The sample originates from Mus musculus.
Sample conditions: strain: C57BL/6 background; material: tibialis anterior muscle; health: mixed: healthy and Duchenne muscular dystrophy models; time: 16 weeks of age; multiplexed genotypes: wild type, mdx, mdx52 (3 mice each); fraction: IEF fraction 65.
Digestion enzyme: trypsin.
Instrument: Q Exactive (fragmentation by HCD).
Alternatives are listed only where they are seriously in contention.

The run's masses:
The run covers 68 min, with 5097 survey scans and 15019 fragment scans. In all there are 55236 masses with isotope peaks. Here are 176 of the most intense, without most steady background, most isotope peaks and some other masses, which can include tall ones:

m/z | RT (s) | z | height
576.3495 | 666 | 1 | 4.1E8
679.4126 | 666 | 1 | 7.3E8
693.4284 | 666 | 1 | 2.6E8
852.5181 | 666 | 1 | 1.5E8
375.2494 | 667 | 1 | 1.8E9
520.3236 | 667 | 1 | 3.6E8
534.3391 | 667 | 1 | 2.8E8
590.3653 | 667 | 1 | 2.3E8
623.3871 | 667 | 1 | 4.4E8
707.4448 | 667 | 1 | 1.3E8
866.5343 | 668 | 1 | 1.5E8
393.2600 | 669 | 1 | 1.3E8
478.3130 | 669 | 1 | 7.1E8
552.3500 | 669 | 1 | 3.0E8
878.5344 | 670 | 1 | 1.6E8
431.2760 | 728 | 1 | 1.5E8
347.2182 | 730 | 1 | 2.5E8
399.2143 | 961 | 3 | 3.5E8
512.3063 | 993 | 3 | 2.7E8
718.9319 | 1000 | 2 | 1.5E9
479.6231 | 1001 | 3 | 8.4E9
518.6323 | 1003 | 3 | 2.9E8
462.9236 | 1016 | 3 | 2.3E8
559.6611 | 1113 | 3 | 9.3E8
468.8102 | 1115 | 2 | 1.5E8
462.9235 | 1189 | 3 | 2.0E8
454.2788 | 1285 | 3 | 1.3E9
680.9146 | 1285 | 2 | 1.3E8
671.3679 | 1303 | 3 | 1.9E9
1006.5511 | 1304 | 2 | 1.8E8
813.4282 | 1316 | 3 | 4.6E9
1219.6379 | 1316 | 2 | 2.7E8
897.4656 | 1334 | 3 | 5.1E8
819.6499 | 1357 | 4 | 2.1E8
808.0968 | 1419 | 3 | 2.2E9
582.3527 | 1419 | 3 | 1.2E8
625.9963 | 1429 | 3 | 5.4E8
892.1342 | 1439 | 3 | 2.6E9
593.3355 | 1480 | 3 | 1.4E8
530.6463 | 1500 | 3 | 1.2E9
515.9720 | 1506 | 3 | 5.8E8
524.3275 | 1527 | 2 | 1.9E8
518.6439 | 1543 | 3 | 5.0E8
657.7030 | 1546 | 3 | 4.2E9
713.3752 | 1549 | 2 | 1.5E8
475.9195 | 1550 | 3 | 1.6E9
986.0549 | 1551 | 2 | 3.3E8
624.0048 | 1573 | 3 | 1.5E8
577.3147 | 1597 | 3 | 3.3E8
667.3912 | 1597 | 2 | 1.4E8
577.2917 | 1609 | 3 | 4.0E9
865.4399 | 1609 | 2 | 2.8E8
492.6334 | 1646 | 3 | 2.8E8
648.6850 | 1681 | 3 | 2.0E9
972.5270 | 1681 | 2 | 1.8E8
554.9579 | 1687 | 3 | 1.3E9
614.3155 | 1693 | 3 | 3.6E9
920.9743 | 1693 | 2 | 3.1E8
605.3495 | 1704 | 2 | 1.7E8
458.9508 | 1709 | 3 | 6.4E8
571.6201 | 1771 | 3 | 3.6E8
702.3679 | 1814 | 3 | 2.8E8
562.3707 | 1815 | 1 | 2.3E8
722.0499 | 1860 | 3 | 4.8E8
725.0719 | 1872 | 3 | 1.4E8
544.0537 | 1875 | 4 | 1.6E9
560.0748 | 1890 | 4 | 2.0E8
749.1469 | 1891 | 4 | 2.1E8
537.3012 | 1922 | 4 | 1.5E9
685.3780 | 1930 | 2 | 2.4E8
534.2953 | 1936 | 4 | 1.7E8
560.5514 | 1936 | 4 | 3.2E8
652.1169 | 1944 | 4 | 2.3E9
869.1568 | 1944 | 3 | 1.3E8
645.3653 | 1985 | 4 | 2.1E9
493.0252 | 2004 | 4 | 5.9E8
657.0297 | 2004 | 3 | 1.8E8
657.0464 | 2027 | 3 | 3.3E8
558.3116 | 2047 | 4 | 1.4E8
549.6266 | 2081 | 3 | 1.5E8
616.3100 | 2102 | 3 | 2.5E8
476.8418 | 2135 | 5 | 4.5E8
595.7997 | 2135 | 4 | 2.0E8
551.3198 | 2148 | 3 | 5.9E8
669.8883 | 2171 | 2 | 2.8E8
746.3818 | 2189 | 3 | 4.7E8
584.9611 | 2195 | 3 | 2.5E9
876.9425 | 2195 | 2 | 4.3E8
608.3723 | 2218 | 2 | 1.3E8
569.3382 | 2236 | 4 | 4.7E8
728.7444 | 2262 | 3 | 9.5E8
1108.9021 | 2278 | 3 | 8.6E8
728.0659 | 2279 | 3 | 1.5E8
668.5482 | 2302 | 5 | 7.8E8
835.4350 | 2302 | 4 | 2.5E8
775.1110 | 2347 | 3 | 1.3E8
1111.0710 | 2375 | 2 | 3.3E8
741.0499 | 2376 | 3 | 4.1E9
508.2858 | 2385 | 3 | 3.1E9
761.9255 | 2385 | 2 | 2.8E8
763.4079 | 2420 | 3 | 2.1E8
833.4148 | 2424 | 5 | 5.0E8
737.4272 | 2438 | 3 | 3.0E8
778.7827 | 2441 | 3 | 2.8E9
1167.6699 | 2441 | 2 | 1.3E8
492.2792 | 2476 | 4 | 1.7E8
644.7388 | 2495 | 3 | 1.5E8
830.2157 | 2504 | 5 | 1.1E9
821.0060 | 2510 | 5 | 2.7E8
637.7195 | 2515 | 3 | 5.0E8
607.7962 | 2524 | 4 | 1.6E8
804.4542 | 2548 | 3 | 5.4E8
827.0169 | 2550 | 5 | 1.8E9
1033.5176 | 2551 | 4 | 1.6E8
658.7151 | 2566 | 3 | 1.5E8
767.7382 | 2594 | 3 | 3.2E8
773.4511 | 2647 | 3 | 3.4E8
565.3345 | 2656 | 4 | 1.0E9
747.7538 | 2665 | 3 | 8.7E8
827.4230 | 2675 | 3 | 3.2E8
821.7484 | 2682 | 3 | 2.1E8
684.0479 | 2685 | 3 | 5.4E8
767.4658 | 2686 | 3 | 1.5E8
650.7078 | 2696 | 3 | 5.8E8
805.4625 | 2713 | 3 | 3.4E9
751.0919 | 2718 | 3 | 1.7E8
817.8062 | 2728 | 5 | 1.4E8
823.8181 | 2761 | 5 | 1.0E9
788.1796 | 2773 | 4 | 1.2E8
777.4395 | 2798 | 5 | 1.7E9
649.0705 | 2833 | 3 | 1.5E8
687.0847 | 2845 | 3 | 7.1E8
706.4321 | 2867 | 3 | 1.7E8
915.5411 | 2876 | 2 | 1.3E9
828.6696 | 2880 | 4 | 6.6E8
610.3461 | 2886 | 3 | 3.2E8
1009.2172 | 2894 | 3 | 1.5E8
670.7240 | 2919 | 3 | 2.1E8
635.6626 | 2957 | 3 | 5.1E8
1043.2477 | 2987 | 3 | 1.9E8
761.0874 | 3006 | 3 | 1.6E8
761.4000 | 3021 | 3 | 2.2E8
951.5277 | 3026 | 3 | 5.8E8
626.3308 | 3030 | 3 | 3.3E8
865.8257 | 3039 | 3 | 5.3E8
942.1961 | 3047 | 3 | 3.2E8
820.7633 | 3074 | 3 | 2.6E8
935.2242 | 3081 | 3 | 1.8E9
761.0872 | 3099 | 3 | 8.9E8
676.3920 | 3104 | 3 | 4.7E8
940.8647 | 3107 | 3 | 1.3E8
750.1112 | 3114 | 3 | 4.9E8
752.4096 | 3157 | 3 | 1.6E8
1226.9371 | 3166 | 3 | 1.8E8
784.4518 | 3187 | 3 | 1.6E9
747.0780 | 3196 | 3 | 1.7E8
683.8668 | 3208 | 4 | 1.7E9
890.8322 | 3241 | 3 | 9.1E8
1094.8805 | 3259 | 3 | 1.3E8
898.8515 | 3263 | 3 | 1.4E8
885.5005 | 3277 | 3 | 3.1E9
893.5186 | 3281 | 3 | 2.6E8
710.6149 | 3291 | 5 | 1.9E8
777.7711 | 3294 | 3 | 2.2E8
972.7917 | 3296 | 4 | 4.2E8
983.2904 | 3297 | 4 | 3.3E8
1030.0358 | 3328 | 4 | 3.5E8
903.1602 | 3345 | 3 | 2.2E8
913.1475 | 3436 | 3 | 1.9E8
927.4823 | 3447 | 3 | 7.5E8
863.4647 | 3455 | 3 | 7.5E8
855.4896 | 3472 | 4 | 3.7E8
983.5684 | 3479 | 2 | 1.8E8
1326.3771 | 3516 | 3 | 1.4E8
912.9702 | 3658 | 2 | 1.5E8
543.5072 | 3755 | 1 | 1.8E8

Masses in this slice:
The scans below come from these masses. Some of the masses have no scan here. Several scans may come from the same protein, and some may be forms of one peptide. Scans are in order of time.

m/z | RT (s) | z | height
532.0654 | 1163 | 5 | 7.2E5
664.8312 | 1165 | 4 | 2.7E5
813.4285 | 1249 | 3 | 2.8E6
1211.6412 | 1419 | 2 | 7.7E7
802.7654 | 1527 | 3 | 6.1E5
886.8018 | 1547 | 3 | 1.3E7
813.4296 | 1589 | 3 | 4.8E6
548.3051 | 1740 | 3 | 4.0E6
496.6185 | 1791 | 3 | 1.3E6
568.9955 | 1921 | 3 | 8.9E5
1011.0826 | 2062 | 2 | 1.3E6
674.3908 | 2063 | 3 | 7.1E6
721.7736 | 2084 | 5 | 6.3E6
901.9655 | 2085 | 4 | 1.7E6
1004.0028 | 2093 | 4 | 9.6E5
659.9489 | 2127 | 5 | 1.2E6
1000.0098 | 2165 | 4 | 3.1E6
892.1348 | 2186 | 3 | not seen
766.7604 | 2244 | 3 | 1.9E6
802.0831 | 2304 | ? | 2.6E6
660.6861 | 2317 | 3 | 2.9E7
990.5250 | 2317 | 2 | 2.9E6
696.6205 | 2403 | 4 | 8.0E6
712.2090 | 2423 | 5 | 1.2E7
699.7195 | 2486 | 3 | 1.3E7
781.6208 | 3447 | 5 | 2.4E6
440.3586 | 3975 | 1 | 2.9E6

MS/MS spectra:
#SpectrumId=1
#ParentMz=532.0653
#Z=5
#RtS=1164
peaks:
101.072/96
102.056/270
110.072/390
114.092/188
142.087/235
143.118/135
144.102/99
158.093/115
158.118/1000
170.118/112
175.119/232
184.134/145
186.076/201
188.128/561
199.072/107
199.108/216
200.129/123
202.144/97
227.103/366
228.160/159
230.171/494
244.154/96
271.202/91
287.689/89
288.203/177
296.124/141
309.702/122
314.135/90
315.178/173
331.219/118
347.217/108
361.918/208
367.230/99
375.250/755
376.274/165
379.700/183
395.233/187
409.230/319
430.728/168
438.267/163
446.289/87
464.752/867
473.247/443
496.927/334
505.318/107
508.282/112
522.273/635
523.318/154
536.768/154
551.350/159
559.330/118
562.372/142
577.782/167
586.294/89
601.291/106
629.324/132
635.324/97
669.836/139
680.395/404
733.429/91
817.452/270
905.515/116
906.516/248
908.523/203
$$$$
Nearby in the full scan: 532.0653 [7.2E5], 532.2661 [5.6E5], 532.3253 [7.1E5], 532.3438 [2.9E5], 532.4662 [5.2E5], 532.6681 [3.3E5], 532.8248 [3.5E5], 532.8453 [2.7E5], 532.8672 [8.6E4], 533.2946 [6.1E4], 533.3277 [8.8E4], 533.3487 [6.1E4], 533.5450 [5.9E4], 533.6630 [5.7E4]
Sequence: [TMT6plex]-HALEHPEPESEQN[Deamidated]GLERPGSGR (good)
Peaks accounted for: 101.072 imm. Q, 102.056 imm. E, 110.072 imm. H, 158.093 y1-17, 175.119 y1, 230.171 tag ion, 296.124 internal-PES-18, 314.135 internal-PES, 315.178 y6^2+, 367.230 b1, 379.700 y7^2+, 409.230 b5^2+, 438.267 b2, 464.752 y9^2+, 473.247 y5, 522.273 b7^2+, 551.350 b3, 577.782 y11-17^2+, 586.294 y11^2+, 635.324 b9^2+, 669.836 b10-18^2+, 680.395 b4, 817.452 b5

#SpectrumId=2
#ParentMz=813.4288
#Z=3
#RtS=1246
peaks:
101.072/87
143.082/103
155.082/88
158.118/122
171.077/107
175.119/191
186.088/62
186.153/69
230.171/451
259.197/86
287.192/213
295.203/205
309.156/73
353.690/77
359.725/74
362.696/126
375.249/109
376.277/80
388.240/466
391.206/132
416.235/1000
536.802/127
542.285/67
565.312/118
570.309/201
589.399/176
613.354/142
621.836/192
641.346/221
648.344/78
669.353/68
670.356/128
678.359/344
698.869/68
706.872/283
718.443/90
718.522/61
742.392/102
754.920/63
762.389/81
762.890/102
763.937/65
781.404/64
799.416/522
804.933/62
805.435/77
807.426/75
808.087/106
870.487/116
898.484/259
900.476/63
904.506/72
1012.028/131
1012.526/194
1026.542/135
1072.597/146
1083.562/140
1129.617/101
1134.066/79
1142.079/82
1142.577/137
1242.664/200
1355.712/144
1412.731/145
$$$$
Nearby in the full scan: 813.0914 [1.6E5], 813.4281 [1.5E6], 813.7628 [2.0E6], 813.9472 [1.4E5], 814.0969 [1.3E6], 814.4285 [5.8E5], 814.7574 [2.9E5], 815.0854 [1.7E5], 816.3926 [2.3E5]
Sequence: [TMT6plex]-GEPGATGVQGP[Oxidation]P[Oxidation]GPAGEEGK[TMT6plex]R (good)
Peaks accounted for: 101.072 imm. Q, 143.082 internal-GP[Oxidation]-28, 155.082 internal-PG, 171.077 internal-GP[Oxidation], 175.119 y1, 186.088 internal-QG, 230.171 tag ion, 259.197 a1, 287.192 b1, 295.203 y3^2+, 359.725 y4^2+, 388.240 a2, 416.235 b2, 536.802 y8^2+, 565.312 y9^2+, 570.309 b4, 589.399 y3, 613.354 a5, 621.836 y10^2+, 641.346 b5, 669.353 y11-18^2+, 678.359 y11^2+, 706.872 y12^2+, 718.443 y4, 742.392 b6, 762.389 y13-17^2+, 762.890 y13-17^2+ M+1, 781.404 b7-18, 799.416 b7, 807.426 prec-18^3+, 870.487 a8, 898.484 b8, 904.506 y6, 1012.028 y19^2+, 1012.526 y19^2+ M+1, 1026.542 b9, 1072.597 y8, 1083.562 b10, 1129.617 y9, 1242.664 y10, 1355.712 y11, 1412.731 y12

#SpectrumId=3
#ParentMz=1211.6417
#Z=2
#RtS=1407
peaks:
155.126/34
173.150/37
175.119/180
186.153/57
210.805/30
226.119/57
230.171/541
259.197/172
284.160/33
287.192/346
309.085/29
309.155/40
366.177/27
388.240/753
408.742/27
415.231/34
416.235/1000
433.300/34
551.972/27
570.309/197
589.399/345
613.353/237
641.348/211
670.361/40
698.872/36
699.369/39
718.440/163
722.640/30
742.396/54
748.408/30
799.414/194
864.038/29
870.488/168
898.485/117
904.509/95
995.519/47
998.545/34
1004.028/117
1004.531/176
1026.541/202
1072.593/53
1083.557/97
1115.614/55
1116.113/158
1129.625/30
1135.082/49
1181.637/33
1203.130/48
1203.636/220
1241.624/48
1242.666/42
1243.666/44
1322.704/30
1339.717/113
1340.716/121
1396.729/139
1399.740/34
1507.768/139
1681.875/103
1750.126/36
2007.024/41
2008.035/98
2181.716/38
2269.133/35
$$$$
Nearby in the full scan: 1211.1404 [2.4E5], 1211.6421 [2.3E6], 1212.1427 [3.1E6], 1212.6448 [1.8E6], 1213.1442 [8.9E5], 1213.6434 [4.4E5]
Compared with scan 2, the neutral mass is about 16.00 Da lighter. The peaks in common include scan 2's b10, y1, y3, y4, y6, y8, y9 and y10. Shifted by that mass, divided by the ion's charge: that scan's y11 to 1339.717, y11^2+ to 670.361, y12 to 1396.729, y12^2+ to 698.872, y19^2+ to 1004.028.
Sequence: [TMT6plex]-GEPGATGVQGPP[Oxidation]GPAGEEGK[TMT6plex]R (fair)
Peaks accounted for: 175.119 y1, 226.119 internal-PGA, 230.171 tag ion, 259.197 a1, 287.192 b1, 388.240 a2, 416.235 b2, 570.309 b4, 589.399 y3, 613.353 a5, 641.348 b5, 670.361 y11^2+, 698.872 y12^2+, 699.369 y12^2+ M+1, 718.440 y4, 742.396 b6, 799.414 b7, 870.488 a8, 898.485 b8, 904.509 y6, 995.519 y19-17^2+, 998.545 a9, 1004.028 y19^2+, 1004.531 y19^2+ M+1, 1026.541 b9, 1072.593 y8, 1083.557 b10, 1129.625 y9, 1203.130 prec-17^2+, 1242.666 y10, 1243.666 y10 M+1, 1322.704 y11-17, 1339.717 y11, 1340.716 y11 M+1, 1396.729 y12, 1507.768 y13-17

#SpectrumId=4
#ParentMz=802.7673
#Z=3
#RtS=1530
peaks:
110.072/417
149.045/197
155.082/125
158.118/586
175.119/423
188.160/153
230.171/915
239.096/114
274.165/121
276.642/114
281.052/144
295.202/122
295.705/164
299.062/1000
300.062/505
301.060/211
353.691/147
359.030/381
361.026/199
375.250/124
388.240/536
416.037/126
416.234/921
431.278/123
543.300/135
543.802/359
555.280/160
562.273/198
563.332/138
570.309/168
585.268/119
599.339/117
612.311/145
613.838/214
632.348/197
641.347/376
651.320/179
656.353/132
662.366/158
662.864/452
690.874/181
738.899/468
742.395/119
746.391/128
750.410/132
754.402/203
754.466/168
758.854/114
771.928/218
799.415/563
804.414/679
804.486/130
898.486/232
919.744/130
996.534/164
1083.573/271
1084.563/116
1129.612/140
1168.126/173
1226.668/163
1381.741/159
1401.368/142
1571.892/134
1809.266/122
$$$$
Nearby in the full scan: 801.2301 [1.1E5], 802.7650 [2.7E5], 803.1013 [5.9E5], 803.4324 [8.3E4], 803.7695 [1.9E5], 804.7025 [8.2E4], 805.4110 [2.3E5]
Compared with scan 2, this peptide measures about 31.98 Da lighter. Shared peaks include scan 2's b5, b6, b7, b8, b10, y1, y3^2+ and y9. Moved by the same mass, divided by the ion's charge: scan 2's y11^2+ to 662.366, y12^2+ to 690.874.
Sequence: [TMT6plex]-GEPGATGVQGPPGPAGEEGK[TMT6plex]R (firm)
Peaks accounted for: 175.119 y1, 230.171 tag ion, 295.202 y3^2+, 388.240 a2, 416.234 b2, 570.309 b4, 613.838 y10^2+, 641.347 b5, 662.366 y11^2+, 690.874 y12^2+, 742.395 b6, 746.391 y13-17^2+, 799.415 b7, 898.486 b8, 1083.573 b10, 1129.612 y9, 1226.668 y10

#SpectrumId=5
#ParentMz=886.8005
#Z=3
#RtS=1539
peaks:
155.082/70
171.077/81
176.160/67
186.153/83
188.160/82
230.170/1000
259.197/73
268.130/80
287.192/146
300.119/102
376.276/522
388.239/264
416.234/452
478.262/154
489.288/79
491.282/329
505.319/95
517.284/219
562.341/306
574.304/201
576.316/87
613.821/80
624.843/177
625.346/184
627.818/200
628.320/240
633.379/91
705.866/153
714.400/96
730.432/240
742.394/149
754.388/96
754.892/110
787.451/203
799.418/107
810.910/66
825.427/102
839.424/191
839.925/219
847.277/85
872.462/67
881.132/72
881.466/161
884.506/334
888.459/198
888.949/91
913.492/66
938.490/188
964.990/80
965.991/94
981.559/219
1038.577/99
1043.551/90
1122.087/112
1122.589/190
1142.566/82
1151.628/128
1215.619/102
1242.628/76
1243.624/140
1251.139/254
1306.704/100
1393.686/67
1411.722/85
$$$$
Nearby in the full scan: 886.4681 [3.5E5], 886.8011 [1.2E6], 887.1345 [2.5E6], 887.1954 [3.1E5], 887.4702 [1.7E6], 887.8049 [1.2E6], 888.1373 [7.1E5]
Sequence: [TMT6plex]-GETGPAGRP[Oxidation]GEVGPP[Oxidation]GPPGPAGEK[TMT6plex] (fair)
Peaks accounted for: 155.082 internal-GP, 171.077 internal-P[Oxidation]G, 230.170 tag ion, 259.197 a1, 268.130 internal-GPP[Oxidation], 287.192 b1, 300.119 internal-P[Oxidation]GE, 376.276 y1, 388.239 a2, 416.234 b2, 478.262 b8^2+, 489.288 a3, 491.282 y8^2+, 505.319 y2, 517.284 b3, 562.341 y3, 574.304 b4, 576.316 y10^2+, 624.843 y11^2+, 625.346 y11^2+ M+1, 627.818 b11^2+, 628.320 b11^2+ M+1, 633.379 y4, 705.866 b13^2+, 714.400 a6, 730.432 y5, 742.394 b6, 754.388 b14^2+, 754.892 b14^2+ M+1, 787.451 y6, 799.418 b7, 810.910 b15^2+, 839.424 b16^2+, 839.925 b16^2+ M+1, 881.132 prec-17^3+, 881.466 prec-17^3+ M+1, 884.506 y7, 938.490 b8-17, 964.990 b19^2+, 981.559 y8, 1038.577 y9, 1122.087 y22^2+, 1122.589 y22^2+ M+1, 1151.628 y10, 1393.686 b13-17

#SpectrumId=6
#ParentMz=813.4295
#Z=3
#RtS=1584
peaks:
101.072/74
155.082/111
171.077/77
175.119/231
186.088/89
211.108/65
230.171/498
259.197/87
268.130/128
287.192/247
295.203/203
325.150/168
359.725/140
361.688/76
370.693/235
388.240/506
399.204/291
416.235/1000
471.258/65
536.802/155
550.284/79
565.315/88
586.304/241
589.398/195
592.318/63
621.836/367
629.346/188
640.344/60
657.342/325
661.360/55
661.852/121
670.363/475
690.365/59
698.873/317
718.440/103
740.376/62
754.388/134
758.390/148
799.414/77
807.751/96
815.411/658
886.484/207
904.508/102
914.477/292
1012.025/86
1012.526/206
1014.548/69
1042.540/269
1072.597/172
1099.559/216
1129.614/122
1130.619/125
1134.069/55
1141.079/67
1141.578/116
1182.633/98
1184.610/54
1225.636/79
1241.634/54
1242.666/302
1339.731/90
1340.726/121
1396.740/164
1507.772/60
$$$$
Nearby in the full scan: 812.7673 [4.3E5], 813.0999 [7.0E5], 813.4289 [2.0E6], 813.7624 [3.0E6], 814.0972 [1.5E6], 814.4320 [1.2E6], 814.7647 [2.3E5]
The same precursor as scan 2, but 6 min later. A modification may sit on another residue here, which would move the fragments between the two sites. Recurring here: that scan's y6, y8, y8^2+, y9, y9^2+, y10, y10^2+ and y19^2+.
Sequence: [TMT6plex]-GEP[Oxidation]GATGVQGPP[Oxidation]GPAGEEGK[TMT6plex]R (fair)
Peaks accounted for: 101.072 imm. Q, 155.082 internal-GP, 171.077 internal-P[Oxidation]G, 175.119 y1, 186.088 internal-QG, 211.108 internal-PP[Oxidation], 230.171 tag ion, 259.197 a1, 268.130 internal-GPP[Oxidation], 287.192 b1, 295.203 y3^2+, 325.150 internal-GPP[Oxidation]G, 359.725 y4^2+, 388.240 a2, 416.235 b2, 536.802 y8^2+, 565.315 y9^2+, 586.304 b4, 589.398 y3, 621.836 y10^2+, 629.346 a5, 657.342 b5, 661.360 y11-18^2+, 661.852 y11-17^2+, 670.363 y11^2+, 690.365 y12-17^2+, 698.873 y12^2+, 718.440 y4, 740.376 b6-18, 754.388 y13-17^2+, 758.390 b6, 807.751 prec-17^3+, 815.411 b7, 886.484 a8, 904.508 y6, 914.477 b8, 1012.025 y19^2+, 1012.526 y19^2+ M+1, 1014.548 a9, 1042.540 b9, 1072.597 y8, 1099.559 b10, 1129.614 y9, 1130.619 y9 M+1, 1225.636 y10-17, 1242.666 y10, 1396.740 y12, 1507.772 y13-17

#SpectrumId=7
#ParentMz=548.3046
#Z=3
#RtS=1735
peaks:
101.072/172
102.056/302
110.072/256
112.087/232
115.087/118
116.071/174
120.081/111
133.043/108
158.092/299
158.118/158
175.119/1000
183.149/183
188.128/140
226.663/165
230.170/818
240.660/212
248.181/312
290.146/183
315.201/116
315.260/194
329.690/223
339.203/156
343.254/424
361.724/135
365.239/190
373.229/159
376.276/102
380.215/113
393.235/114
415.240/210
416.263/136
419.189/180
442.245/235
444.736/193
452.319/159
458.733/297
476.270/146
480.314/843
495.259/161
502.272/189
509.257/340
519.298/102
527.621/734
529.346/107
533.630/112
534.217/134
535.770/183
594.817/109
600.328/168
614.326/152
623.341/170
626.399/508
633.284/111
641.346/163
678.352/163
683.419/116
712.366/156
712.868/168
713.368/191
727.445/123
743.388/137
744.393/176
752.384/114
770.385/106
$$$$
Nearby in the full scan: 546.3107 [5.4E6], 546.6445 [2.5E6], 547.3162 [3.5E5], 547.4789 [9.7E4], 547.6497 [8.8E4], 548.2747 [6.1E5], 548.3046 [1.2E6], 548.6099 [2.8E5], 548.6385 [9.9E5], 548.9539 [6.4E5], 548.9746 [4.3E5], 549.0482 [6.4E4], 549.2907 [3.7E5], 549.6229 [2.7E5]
Sequence: [TMT6plex]-E[Methyl]EREETPIQLR (good); [TMT6plex]-EE[Methyl]REETPIQLR (speculative)
Positional isomers that this scan does not fully resolve.
Fragments explained for the leading candidate: 101.072 imm. Q, 102.056 imm. E, 112.087 imm. R-17, 158.092 y1-17, 175.119 y1, 230.170 tag ion, 329.690 b3^2+, 339.203 internal-PIQ, 373.229 b1, 416.263 y3, 458.733 b5^2+, 502.272 b2, 509.257 b6^2+, 529.346 y4, 614.326 b8^2+, 626.399 y5, 641.346 b3-17, 678.352 b9^2+, 727.445 y6, 770.385 b4-17

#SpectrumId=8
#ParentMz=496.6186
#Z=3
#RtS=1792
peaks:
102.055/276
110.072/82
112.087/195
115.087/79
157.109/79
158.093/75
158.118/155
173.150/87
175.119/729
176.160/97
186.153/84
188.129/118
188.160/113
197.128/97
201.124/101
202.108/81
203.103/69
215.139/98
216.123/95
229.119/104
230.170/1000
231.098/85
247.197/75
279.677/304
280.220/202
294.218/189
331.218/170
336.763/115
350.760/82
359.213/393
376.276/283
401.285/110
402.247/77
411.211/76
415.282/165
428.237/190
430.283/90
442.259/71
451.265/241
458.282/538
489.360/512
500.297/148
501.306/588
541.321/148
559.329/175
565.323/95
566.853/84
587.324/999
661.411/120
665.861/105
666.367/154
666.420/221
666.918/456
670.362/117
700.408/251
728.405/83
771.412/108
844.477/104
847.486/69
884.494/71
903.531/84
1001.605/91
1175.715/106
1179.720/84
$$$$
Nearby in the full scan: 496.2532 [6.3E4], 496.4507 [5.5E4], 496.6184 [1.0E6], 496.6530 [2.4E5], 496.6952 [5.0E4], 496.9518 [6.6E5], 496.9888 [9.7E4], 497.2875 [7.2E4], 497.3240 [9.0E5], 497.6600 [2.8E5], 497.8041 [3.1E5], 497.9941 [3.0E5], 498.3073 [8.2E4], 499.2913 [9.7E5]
Sequence: [TMT6plex]-EVELTEINRR (firm)
Peaks accounted for: 102.055 imm. E, 112.087 imm. R-17, 157.109 y1-18, 158.093 y1-17, 175.119 y1, 230.170 tag ion, 279.677 y4^2+, 331.218 y2, 359.213 b1, 428.237 y3-17, 430.283 a2, 442.259 y7-18^2+, 451.265 y7^2+, 458.282 b2, 541.321 y4-17, 559.329 a3, 565.323 y9^2+, 587.324 b3, 670.362 y5-17, 700.408 b4, 771.412 y6-17, 884.494 y7-17

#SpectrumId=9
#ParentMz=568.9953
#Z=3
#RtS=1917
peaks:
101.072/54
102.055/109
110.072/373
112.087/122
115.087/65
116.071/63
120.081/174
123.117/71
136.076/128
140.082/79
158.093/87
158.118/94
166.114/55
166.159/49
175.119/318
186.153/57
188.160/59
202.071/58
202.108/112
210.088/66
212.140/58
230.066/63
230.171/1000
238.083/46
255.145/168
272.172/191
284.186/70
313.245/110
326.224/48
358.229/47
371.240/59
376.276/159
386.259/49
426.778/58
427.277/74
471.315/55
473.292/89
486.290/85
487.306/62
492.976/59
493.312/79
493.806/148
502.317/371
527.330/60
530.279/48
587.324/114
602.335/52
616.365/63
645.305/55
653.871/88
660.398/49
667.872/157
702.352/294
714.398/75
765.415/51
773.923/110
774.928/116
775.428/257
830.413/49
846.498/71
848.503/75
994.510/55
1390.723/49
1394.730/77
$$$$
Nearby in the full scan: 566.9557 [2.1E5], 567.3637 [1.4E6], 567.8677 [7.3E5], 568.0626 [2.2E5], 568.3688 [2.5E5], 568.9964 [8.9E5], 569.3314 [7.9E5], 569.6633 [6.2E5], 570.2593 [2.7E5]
Sequence: [TMT6plex]-EK[Succinyl]DQFK[TMT6plex]VPR (good)
Peaks accounted for: 101.072 imm. Q, 102.055 imm. E, 112.087 imm. R-17, 120.081 imm. F, 158.093 y1-17, 175.119 y1, 230.171 tag ion, 255.145 y2-17, 272.172 y2, 371.240 y3, 493.806 y6-17^2+, 502.317 y6^2+, 587.324 b2, 667.872 b6^2+, 702.352 b3, 830.413 b4

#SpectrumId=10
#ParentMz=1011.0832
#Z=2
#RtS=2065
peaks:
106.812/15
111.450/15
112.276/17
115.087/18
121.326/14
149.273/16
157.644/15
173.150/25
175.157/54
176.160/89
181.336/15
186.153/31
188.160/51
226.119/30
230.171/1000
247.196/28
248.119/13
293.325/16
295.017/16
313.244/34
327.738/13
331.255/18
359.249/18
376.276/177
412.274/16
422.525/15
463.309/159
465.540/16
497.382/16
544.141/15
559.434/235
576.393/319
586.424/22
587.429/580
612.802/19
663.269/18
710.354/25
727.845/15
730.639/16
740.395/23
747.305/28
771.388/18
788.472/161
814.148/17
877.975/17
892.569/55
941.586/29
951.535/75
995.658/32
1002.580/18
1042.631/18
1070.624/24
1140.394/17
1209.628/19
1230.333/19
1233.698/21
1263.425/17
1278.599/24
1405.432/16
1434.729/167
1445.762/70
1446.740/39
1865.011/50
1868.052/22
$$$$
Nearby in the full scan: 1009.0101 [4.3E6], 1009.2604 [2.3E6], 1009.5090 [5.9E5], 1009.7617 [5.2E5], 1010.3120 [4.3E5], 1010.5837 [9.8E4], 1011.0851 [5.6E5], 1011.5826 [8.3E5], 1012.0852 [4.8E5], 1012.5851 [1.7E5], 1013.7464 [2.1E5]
Sequence: [TMT6plex]-K[TMT6plex]PQEEYPDLSK[TMT6plex] (firm)
Peaks accounted for: 226.119 internal-PQ, 230.171 tag ion, 359.249 y1-17, 376.276 y1, 463.309 y2, 559.434 a1, 576.393 y3, 587.429 b1, 788.472 y5, 941.586 b4, 951.535 y6, 1042.631 a5, 1070.624 b5, 1209.628 y8, 1233.698 b6, 1434.729 y10, 1445.762 b8

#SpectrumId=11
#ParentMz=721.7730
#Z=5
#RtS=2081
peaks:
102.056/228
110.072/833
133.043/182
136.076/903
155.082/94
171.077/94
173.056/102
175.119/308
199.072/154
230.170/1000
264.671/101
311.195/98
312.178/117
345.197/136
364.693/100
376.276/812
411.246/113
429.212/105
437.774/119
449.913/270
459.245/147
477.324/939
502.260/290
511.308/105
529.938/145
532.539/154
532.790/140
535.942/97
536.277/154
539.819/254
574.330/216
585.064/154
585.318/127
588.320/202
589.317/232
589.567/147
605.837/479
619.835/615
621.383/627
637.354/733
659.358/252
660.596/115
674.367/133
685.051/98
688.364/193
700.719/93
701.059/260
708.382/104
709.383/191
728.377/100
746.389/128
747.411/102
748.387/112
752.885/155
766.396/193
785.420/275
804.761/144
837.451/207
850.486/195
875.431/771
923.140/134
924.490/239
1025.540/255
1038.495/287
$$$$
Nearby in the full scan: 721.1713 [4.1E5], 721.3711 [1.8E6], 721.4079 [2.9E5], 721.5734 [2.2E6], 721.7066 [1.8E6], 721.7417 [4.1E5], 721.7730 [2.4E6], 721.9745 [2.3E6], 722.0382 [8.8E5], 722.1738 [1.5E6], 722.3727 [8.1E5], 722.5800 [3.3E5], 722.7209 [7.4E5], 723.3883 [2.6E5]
Sequence: [TMT6plex]-DK[TMT6plex]ATFGC[Carbamidomethyl]HETYK[TMT6plex]LDGPEEAEC[Carbamidomethyl]TK[TMT6plex] via the M+2 peak (firm)
Peaks accounted for: 102.056 imm. E, 110.072 imm. H, 133.043 imm. C(cam), 136.076 imm. Y, 155.082 internal-GP, 173.056 internal-DG, 230.170 tag ion, 345.197 b1, 376.276 y1, 437.774 b4^2+, 459.245 b8^3+, 477.324 y2, 502.260 b9^3+, 511.308 b5^2+, 535.942 b10^3+, 536.277 b10^3+ M+1, 539.819 b6^2+, 619.835 b7^2+, 637.354 y3, 688.364 b8^2+, 709.383 b12^3+, 748.387 y4-18, 752.885 b9^2+, 766.396 y4, 785.420 b14^3+

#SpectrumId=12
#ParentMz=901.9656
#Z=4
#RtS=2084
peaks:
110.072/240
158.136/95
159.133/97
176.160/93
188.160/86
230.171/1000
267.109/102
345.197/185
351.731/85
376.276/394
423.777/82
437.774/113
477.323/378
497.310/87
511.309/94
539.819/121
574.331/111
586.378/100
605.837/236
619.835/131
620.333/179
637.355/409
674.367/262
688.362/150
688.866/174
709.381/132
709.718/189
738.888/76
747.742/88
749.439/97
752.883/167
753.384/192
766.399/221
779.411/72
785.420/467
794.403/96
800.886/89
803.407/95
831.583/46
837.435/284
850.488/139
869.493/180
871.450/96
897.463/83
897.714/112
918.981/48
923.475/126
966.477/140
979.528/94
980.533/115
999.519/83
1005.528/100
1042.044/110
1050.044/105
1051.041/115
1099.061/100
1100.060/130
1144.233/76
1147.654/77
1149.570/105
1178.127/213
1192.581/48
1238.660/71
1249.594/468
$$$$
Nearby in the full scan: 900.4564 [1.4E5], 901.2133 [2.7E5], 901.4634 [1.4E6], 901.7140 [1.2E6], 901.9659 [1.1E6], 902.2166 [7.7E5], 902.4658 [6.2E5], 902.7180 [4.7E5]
Sequence: [TMT6plex]-DK[TMT6plex]ATFGC[Carbamidomethyl]HETYK[TMT6plex]LDGPEEAEC[Carbamidomethyl]TK[TMT6plex] via the M+2 peak (firm)
Peaks accounted for: 110.072 imm. H, 230.171 tag ion, 267.109 internal-HE, 345.197 b1, 351.731 b2^2+, 376.276 y1, 437.774 b4^2+, 477.323 y2, 511.309 b5^2+, 539.819 b6^2+, 586.378 internal-K[TMT6plex]LD, 619.835 b7^2+, 620.333 y3-17, 637.355 y3, 688.362 b8^2+, 688.866 b8^2+ M+1, 709.381 b12^3+, 709.718 b12^3+ M+1, 749.439 internal-YK[TMT6plex]LD, 752.883 b9^2+, 753.384 b9^2+ M+1, 766.399 y4, 785.420 b14^3+, 794.403 b10-18^2+, 803.407 b10^2+, 837.435 y5, 966.477 y6, 999.519 y13^2+, 1050.044 y14^2+, 1192.581 y8, 1238.660 b7, 1249.594 y9

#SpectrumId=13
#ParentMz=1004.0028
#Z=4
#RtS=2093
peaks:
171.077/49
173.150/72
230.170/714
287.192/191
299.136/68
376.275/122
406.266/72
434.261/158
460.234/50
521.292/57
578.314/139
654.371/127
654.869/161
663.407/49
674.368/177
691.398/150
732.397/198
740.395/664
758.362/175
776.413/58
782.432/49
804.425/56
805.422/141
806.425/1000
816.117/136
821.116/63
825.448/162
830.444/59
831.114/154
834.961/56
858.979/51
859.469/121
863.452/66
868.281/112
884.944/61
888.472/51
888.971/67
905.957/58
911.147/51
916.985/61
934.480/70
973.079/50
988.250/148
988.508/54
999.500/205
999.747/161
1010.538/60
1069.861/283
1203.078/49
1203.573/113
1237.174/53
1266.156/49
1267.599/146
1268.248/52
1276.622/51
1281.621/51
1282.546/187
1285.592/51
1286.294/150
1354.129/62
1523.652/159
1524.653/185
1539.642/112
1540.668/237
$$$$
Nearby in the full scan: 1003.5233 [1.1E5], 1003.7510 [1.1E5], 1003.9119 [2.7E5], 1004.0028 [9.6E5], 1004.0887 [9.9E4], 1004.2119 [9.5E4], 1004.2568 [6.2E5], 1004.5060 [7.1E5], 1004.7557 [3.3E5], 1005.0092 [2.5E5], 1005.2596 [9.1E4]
Sequence: not identified

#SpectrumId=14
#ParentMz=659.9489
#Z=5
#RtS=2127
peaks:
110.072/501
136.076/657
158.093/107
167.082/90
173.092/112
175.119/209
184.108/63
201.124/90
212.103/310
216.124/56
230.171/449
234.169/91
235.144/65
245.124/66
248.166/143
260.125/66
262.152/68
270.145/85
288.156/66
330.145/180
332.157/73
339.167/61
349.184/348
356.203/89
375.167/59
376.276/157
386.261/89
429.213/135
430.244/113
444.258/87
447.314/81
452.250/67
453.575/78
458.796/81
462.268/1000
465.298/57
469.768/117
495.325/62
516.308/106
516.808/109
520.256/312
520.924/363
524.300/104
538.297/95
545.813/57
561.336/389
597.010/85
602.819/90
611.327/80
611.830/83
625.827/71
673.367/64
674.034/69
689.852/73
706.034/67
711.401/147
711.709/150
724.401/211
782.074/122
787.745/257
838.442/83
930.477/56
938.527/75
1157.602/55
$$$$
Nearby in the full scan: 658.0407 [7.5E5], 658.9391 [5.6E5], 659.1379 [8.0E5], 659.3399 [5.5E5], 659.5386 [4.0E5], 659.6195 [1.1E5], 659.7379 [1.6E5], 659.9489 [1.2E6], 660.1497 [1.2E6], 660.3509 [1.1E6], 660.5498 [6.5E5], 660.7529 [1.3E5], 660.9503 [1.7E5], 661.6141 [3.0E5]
Sequence: HK[TMT6plex]TDLNHENLK[TMT6plex]GGDDLDPNYVLSSR (firm)
Peaks accounted for: 110.072 imm. H, 136.076 imm. Y, 158.093 y1-17, 175.119 y1, 184.108 internal-PN-28, 201.124 internal-LS, 212.103 internal-PN, 230.171 tag ion, 245.124 y2-17, 248.166 b2^2+, 262.152 y2, 270.145 internal-LSS-18, 288.156 internal-LSS, 332.157 y3-17, 349.184 y3, 356.203 b4^2+, 375.167 internal-PNY, 444.258 y4-18, 462.268 y4, 469.768 b6^2+, 495.325 b2, 538.297 b7^2+, 561.336 y5, 597.010 b11^3+, 602.819 b8^2+, 673.367 b14^3+, 711.401 b4, 711.709 b15^3+, 724.401 y6, 787.745 b17^3+, 838.442 y7, 938.527 b6

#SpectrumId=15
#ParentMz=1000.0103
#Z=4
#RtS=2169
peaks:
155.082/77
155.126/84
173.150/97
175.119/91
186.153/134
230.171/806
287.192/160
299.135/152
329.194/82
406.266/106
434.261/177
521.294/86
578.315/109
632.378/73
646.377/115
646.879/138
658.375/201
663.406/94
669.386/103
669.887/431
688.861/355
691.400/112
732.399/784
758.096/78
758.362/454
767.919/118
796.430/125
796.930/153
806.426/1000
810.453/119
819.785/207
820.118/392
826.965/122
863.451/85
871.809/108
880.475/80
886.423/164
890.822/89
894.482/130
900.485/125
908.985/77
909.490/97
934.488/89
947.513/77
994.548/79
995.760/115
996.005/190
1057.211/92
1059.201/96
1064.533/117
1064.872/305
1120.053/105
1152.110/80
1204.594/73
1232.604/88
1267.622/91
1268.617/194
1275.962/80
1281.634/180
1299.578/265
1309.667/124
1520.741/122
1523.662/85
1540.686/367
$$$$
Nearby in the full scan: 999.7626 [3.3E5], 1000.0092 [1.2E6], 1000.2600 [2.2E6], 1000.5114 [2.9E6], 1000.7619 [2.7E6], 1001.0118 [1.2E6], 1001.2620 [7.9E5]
Sequence: [TMT6plex]-GFSGLDGAK[TMT6plex]GDAGPAGPK[TMT6plex]GEPGSP[Oxidation]GENGAP[Oxidation]GQMGPR (tentative); [TMT6plex]-GFSGLDGAK[TMT6plex]GDAGPAGPK[TMT6plex]GEPGSP[Oxidation]GENGAPGQM[Oxidation]GPR (speculative)
Positional isomers that this scan does not fully resolve.
Fragments explained for the leading candidate: 155.082 internal-GP, 175.119 y1, 230.171 tag ion, 287.192 b1, 299.135 internal-P[Oxidation]GQ, 329.194 y3, 406.266 a2, 434.261 b2, 521.294 b3, 578.315 b4, 646.377 b9^2+, 646.879 b9^2+ M+1, 663.406 a5, 691.400 b5, 732.399 b11^2+, 758.362 y7, 767.919 b12^2+, 796.430 b13^2+, 796.930 b13^2+ M+1, 806.426 b6, 819.785 b20^3+, 820.118 b20^3+ M+1, 863.451 b7, 880.475 b15^2+, 886.423 y9, 908.985 b16^2+, 909.490 b16^2+ M+1, 934.488 b8, 995.760 prec-17^4+, 996.005 prec-17^4+ M+1, 1064.533 y30^3+, 1064.872 y30^3+ M+1, 1267.622 y25^2+, 1299.578 y13, 1523.662 y16-17, 1540.686 y16

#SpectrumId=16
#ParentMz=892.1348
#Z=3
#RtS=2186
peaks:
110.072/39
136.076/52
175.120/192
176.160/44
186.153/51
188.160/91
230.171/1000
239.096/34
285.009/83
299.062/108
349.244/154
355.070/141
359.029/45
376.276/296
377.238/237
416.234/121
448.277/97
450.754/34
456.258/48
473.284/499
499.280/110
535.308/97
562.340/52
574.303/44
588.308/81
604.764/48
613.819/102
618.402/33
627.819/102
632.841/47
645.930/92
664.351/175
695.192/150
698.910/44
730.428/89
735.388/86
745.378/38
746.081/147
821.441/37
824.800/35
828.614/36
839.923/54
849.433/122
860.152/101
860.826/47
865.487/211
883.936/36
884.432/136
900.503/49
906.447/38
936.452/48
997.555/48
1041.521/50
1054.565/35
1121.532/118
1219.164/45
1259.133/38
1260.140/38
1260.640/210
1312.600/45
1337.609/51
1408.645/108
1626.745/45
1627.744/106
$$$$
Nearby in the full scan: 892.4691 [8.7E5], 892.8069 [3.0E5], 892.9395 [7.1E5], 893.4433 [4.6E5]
Sequence: [TMT6plex]-GETGPAGRP[Oxidation]GEVGPP[Oxidation]GPP[Oxidation]GPAGEK[TMT6plex] (speculative)
Peaks accounted for: 230.171 tag ion, 376.276 y1, 416.234 b2, 450.754 y7^2+, 499.280 y8^2+, 562.340 y3, 574.303 b4, 627.819 b11^2+, 632.841 y11^2+, 730.428 y5, 745.378 b14-18^2+, 900.503 y7, 997.555 y8, 1054.565 y9

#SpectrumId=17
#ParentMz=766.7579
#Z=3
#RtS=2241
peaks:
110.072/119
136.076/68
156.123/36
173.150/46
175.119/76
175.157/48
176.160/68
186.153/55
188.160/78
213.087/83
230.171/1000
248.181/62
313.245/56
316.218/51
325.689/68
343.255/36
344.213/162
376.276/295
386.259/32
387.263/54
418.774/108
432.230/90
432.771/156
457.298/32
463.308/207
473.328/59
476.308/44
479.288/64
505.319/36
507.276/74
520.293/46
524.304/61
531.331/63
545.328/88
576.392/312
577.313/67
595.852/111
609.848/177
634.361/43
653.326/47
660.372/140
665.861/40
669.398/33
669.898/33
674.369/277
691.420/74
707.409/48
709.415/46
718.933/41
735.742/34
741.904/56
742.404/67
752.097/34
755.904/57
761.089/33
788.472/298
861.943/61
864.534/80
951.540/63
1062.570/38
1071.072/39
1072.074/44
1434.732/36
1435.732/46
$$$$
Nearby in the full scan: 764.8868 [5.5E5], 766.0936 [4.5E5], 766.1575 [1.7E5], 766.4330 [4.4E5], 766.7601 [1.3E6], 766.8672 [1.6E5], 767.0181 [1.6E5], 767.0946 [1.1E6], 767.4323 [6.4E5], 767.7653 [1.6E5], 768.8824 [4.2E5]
Compared with scan 10, this peptide measures about 277.10 Da heavier. Recurring here: that scan's y1, y2, y3, y5, y6 and y10. Moved by the same mass: that scan's b1 to 864.534 (b3 here).
Sequence: [TMT6plex]-NYK[TMT6plex]PQEEYPDLSK[TMT6plex] (firm)
Peaks accounted for: 136.076 imm. Y, 213.087 internal-PD, 230.171 tag ion, 316.218 a1, 344.213 b1, 376.276 y1, 432.771 b3^2+, 463.308 y2, 507.276 b2, 545.328 b5^2+, 576.392 y3, 609.848 b6^2+, 665.861 b7-17^2+, 674.369 b7^2+, 691.420 y4, 755.904 b8^2+, 761.089 prec-17^3+, 788.472 y5, 861.943 b10^2+, 864.534 b3, 951.540 y6, 1062.570 y7-18, 1434.732 y10, 1435.732 y10 M+1

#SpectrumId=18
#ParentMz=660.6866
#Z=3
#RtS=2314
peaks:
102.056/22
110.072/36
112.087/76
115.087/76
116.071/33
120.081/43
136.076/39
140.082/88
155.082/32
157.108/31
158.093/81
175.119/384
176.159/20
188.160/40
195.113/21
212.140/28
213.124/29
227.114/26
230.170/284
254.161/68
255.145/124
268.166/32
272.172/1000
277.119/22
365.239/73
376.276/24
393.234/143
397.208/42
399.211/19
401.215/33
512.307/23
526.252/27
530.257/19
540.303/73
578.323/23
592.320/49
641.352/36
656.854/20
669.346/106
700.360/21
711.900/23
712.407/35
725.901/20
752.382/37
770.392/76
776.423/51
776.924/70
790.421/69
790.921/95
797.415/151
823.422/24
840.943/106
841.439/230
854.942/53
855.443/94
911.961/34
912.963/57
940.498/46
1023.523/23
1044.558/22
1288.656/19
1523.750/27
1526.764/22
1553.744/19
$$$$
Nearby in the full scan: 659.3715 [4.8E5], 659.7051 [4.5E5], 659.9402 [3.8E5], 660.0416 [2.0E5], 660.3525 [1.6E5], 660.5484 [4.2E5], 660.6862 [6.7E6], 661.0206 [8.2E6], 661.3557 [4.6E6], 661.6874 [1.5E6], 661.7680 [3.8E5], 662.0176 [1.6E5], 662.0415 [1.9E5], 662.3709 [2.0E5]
Sequence: [TMT6plex]-YFETAVSRPGLEEPR (firm)
Peaks accounted for: 102.056 imm. E, 112.087 imm. R-17, 120.081 imm. F, 136.076 imm. Y, 155.082 internal-PG, 157.108 y1-18, 158.093 y1-17, 175.119 y1, 230.170 tag ion, 254.161 y2-18, 255.145 y2-17, 268.166 internal-PGL, 272.172 y2, 277.119 internal-FE, 365.239 a1, 393.234 b1, 397.208 internal-PGLE, 399.211 y7^2+, 401.215 y3, 512.307 a2, 526.252 internal-PGLEE, 530.257 y4, 540.303 b2, 592.320 b8^2+, 641.352 a3, 669.346 b3, 700.360 y6, 725.901 b11^2+, 752.382 b4-18, 770.392 b4, 790.421 b12^2+, 790.921 b12^2+ M+1, 797.415 y7, 823.422 b5-18, 854.942 b13^2+, 855.443 b13^2+ M+1, 940.498 b6, 1023.523 y9-17

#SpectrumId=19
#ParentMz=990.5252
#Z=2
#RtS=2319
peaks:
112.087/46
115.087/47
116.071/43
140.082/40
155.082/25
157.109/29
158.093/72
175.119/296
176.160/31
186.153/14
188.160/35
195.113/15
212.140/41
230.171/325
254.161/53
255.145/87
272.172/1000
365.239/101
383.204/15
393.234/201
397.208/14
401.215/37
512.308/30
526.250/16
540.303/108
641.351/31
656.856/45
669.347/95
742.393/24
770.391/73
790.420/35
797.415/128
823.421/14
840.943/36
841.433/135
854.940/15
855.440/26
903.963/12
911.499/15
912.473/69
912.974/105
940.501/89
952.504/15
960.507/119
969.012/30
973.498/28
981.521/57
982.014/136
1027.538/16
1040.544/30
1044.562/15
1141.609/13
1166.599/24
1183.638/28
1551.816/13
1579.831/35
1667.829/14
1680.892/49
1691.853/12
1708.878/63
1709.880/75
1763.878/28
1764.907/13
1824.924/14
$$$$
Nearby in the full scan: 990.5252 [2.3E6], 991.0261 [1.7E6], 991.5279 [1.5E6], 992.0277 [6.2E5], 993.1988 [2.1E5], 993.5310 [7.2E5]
Same neutral mass as scan 18, at another charge and at about the same time. Recurring here: scan 18's b4, b6, b12^2+, b13^2+, y1, y2, y3 and y7.
Sequence: [TMT6plex]-YFETAVSRPGLEEPR (firm)
Peaks accounted for: 112.087 imm. R-17, 155.082 internal-PG, 157.109 y1-18, 158.093 y1-17, 175.119 y1, 230.171 tag ion, 254.161 y2-18, 255.145 y2-17, 272.172 y2, 365.239 a1, 383.204 y3-18, 393.234 b1, 397.208 internal-PGLE, 401.215 y3, 512.308 a2, 526.250 internal-PGLEE, 540.303 b2, 641.351 a3, 669.347 b3, 742.393 a4, 770.391 b4, 790.420 b12^2+, 797.415 y7, 823.421 b5-18, 841.433 b5, 854.940 b13^2+, 855.440 b13^2+ M+1, 940.501 b6, 981.521 prec-18^2+, 982.014 prec-17^2+, 1027.538 b7, 1040.544 y9, 1166.599 b8-17, 1183.638 b8, 1579.831 b12, 1680.892 a13, 1691.853 b13-17, 1708.878 b13, 1709.880 b13 M+1

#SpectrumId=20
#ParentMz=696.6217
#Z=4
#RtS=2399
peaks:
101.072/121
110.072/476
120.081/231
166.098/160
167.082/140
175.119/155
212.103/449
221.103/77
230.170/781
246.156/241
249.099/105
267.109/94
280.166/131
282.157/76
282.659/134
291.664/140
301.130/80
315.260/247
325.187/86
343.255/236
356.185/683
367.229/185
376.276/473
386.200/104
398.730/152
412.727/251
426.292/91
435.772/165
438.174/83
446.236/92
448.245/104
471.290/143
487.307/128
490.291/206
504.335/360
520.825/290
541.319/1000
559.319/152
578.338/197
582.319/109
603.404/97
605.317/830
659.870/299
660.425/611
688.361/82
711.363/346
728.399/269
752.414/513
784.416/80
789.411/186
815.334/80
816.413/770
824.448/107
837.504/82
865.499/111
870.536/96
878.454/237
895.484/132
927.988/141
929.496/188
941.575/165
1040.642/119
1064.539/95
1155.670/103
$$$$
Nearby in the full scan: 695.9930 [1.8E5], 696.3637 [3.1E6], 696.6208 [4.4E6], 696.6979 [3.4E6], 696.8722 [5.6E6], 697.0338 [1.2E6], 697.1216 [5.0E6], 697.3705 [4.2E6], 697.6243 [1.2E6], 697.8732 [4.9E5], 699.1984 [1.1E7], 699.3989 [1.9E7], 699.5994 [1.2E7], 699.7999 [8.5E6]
Sequence: no reliable match

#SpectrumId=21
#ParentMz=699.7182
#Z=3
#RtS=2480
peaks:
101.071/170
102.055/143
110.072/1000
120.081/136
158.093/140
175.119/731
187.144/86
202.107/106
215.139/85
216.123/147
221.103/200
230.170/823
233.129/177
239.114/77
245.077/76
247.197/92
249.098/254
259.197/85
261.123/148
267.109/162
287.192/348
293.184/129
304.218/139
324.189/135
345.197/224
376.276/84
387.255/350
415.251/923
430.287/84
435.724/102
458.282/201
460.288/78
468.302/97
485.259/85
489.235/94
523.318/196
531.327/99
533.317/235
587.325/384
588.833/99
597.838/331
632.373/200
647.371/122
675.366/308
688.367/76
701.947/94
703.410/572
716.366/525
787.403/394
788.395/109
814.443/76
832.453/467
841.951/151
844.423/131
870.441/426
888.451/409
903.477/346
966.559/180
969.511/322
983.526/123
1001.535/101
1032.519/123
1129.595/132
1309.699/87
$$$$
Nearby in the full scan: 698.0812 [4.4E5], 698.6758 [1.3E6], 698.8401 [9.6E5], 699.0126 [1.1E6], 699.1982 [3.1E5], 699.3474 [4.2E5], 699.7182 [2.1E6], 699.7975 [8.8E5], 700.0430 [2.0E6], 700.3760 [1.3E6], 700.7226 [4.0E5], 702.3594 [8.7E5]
Sequence: [TMT6plex]-GQPYIDEVGTFK[TMT6plex]ER (firm)
Peaks accounted for: 101.071 imm. Q, 102.055 imm. E, 120.081 imm. F, 158.093 y1-17, 175.119 y1, 230.170 tag ion, 259.197 a1, 287.192 b1, 387.255 a2, 415.251 b2, 489.235 internal-PYID, 533.317 y7^2+, 588.833 y8-18^2+, 597.838 y8^2+, 647.371 a4, 675.366 b4, 841.951 y12^2+, 903.477 b6, 966.559 y6, 1032.519 b7, 1309.699 y9

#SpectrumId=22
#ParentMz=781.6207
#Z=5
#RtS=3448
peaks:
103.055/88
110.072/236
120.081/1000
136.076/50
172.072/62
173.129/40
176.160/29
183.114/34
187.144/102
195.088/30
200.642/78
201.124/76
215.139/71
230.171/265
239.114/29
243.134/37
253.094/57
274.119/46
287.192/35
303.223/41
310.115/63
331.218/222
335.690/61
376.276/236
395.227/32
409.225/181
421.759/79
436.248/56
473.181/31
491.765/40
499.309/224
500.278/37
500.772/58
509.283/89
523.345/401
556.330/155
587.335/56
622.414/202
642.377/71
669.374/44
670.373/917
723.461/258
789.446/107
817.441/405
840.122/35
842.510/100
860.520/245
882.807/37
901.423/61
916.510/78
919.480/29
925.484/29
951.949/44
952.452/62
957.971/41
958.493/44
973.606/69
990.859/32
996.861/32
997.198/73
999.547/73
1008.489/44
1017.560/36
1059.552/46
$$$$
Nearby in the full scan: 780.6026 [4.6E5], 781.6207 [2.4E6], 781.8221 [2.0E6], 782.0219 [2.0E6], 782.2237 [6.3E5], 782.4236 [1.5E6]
Sequence: [TMT6plex]-TPAGNFVTLEEGK[TMT6plex]GDLEEYGHDLLHTVFK[TMT6plex] (firm)
Peaks accounted for: 110.072 imm. H, 120.081 imm. F, 136.076 imm. Y, 172.072 internal-GN, 173.129 internal-VT-28, 183.114 internal-VT-18, 187.144 internal-TL-28, 195.088 internal-GH, 201.124 internal-VT, 215.139 internal-TL, 230.171 tag ion, 239.114 internal-HT, 243.134 internal-LE, 253.094 internal-HD, 303.223 a1, 310.115 internal-GHD, 331.218 b1, 376.276 y1, 421.759 y5-18^2+, 473.181 internal-YGHD, 499.309 b3, 523.345 y2, 556.330 b4, 587.335 internal-GK[TMT6plex]GD, 622.414 y3, 642.377 a5, 670.373 b5, 723.461 y4, 789.446 a6, 817.441 b6, 842.510 y5-18, 860.520 y5, 916.510 b7, 925.484 y20^3+, 973.606 y6, 996.861 y22^3+, 997.198 y22^3+ M+1, 999.547 b8-18, 1017.560 b8

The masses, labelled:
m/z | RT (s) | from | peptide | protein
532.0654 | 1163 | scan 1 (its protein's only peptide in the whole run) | [TMT6plex]-HALEHPEPESEQN[Deamidated]GLERPGSGR | Ankrd2 (rests on one peptide)
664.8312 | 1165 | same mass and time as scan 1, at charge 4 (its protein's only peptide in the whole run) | [TMT6plex]-HALEHPEPESEQN[Deamidated]GLERPGSGR | Ankrd2 (rests on one peptide)
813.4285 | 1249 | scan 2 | [TMT6plex]-GEPGATGVQGP[Oxidation]P[Oxidation]GPAGEEGK[TMT6plex]R | Col1a1
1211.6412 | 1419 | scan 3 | [TMT6plex]-GEPGATGVQGPP[Oxidation]GPAGEEGK[TMT6plex]R (uncertain) | Col1a1, if the peptide is right
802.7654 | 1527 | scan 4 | [TMT6plex]-GEPGATGVQGPPGPAGEEGK[TMT6plex]R | Col1a1
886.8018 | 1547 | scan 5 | [TMT6plex]-GETGPAGRP[Oxidation]GEVGPP[Oxidation]GPPGPAGEK[TMT6plex] (uncertain) | Col1a1, if the peptide is right
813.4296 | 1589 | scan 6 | [TMT6plex]-GEP[Oxidation]GATGVQGPP[Oxidation]GPAGEEGK[TMT6plex]R (uncertain) | Col1a1, if the peptide is right
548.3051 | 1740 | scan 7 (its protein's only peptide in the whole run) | [TMT6plex]-E[Methyl]EREETPIQLR (site uncertain) | Tcap (rests on one peptide)
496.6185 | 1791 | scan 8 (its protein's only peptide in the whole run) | [TMT6plex]-EVELTEINRR | Plcb3 (rests on one peptide)
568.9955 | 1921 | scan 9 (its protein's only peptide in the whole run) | [TMT6plex]-EK[Succinyl]DQFK[TMT6plex]VPR | Hagh (rests on one peptide)
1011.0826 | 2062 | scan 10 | [TMT6plex]-K[TMT6plex]PQEEYPDLSK[TMT6plex] | Ckm
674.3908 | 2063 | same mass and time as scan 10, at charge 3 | [TMT6plex]-K[TMT6plex]PQEEYPDLSK[TMT6plex] | Ckm
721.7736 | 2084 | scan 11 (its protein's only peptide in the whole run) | [TMT6plex]-DK[TMT6plex]ATFGC[Carbamidomethyl]HETYK[TMT6plex]LDGPEEAEC[Carbamidomethyl]TK[TMT6plex] via the M+2 peak | Apoh (rests on one peptide)
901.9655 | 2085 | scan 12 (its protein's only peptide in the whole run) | [TMT6plex]-DK[TMT6plex]ATFGC[Carbamidomethyl]HETYK[TMT6plex]LDGPEEAEC[Carbamidomethyl]TK[TMT6plex] via the M+2 peak | Apoh (rests on one peptide)
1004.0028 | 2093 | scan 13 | unassigned | -
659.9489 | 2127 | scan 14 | HK[TMT6plex]TDLNHENLK[TMT6plex]GGDDLDPNYVLSSR | Ckm
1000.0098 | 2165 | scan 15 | [TMT6plex]-GFSGLDGAK[TMT6plex]GDAGPAGPK[TMT6plex]GEPGSP[Oxidation]GENGAP[Oxidation]GQMGPR (only a guess) | Col1a1, if the peptide is right
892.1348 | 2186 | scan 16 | [TMT6plex]-GETGPAGRP[Oxidation]GEVGPP[Oxidation]GPP[Oxidation]GPAGEK[TMT6plex] (only a guess) | Col1a1, if the peptide is right
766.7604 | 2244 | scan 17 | [TMT6plex]-NYK[TMT6plex]PQEEYPDLSK[TMT6plex] | Ckm
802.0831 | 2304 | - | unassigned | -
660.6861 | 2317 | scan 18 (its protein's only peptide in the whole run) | [TMT6plex]-YFETAVSRPGLEEPR | H2-D1 (rests on one peptide)
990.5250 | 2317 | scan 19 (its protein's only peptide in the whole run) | [TMT6plex]-YFETAVSRPGLEEPR | H2-D1 (rests on one peptide)
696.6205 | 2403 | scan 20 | unassigned | -
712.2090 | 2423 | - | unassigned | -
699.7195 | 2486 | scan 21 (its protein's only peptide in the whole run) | [TMT6plex]-GQPYIDEVGTFK[TMT6plex]ER | Mpz (rests on one peptide)
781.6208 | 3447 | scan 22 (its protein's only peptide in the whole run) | [TMT6plex]-TPAGNFVTLEEGK[TMT6plex]GDLEEYGHDLLHTVFK[TMT6plex] | Nampt (rests on one peptide)
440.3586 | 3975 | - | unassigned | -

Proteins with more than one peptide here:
- Scans 10, 14 and 17: 3 peptides of Creatine kinase M-type (Ckm, P07310). These scans cover residues 13-25 and 106-130 of its 381 residues.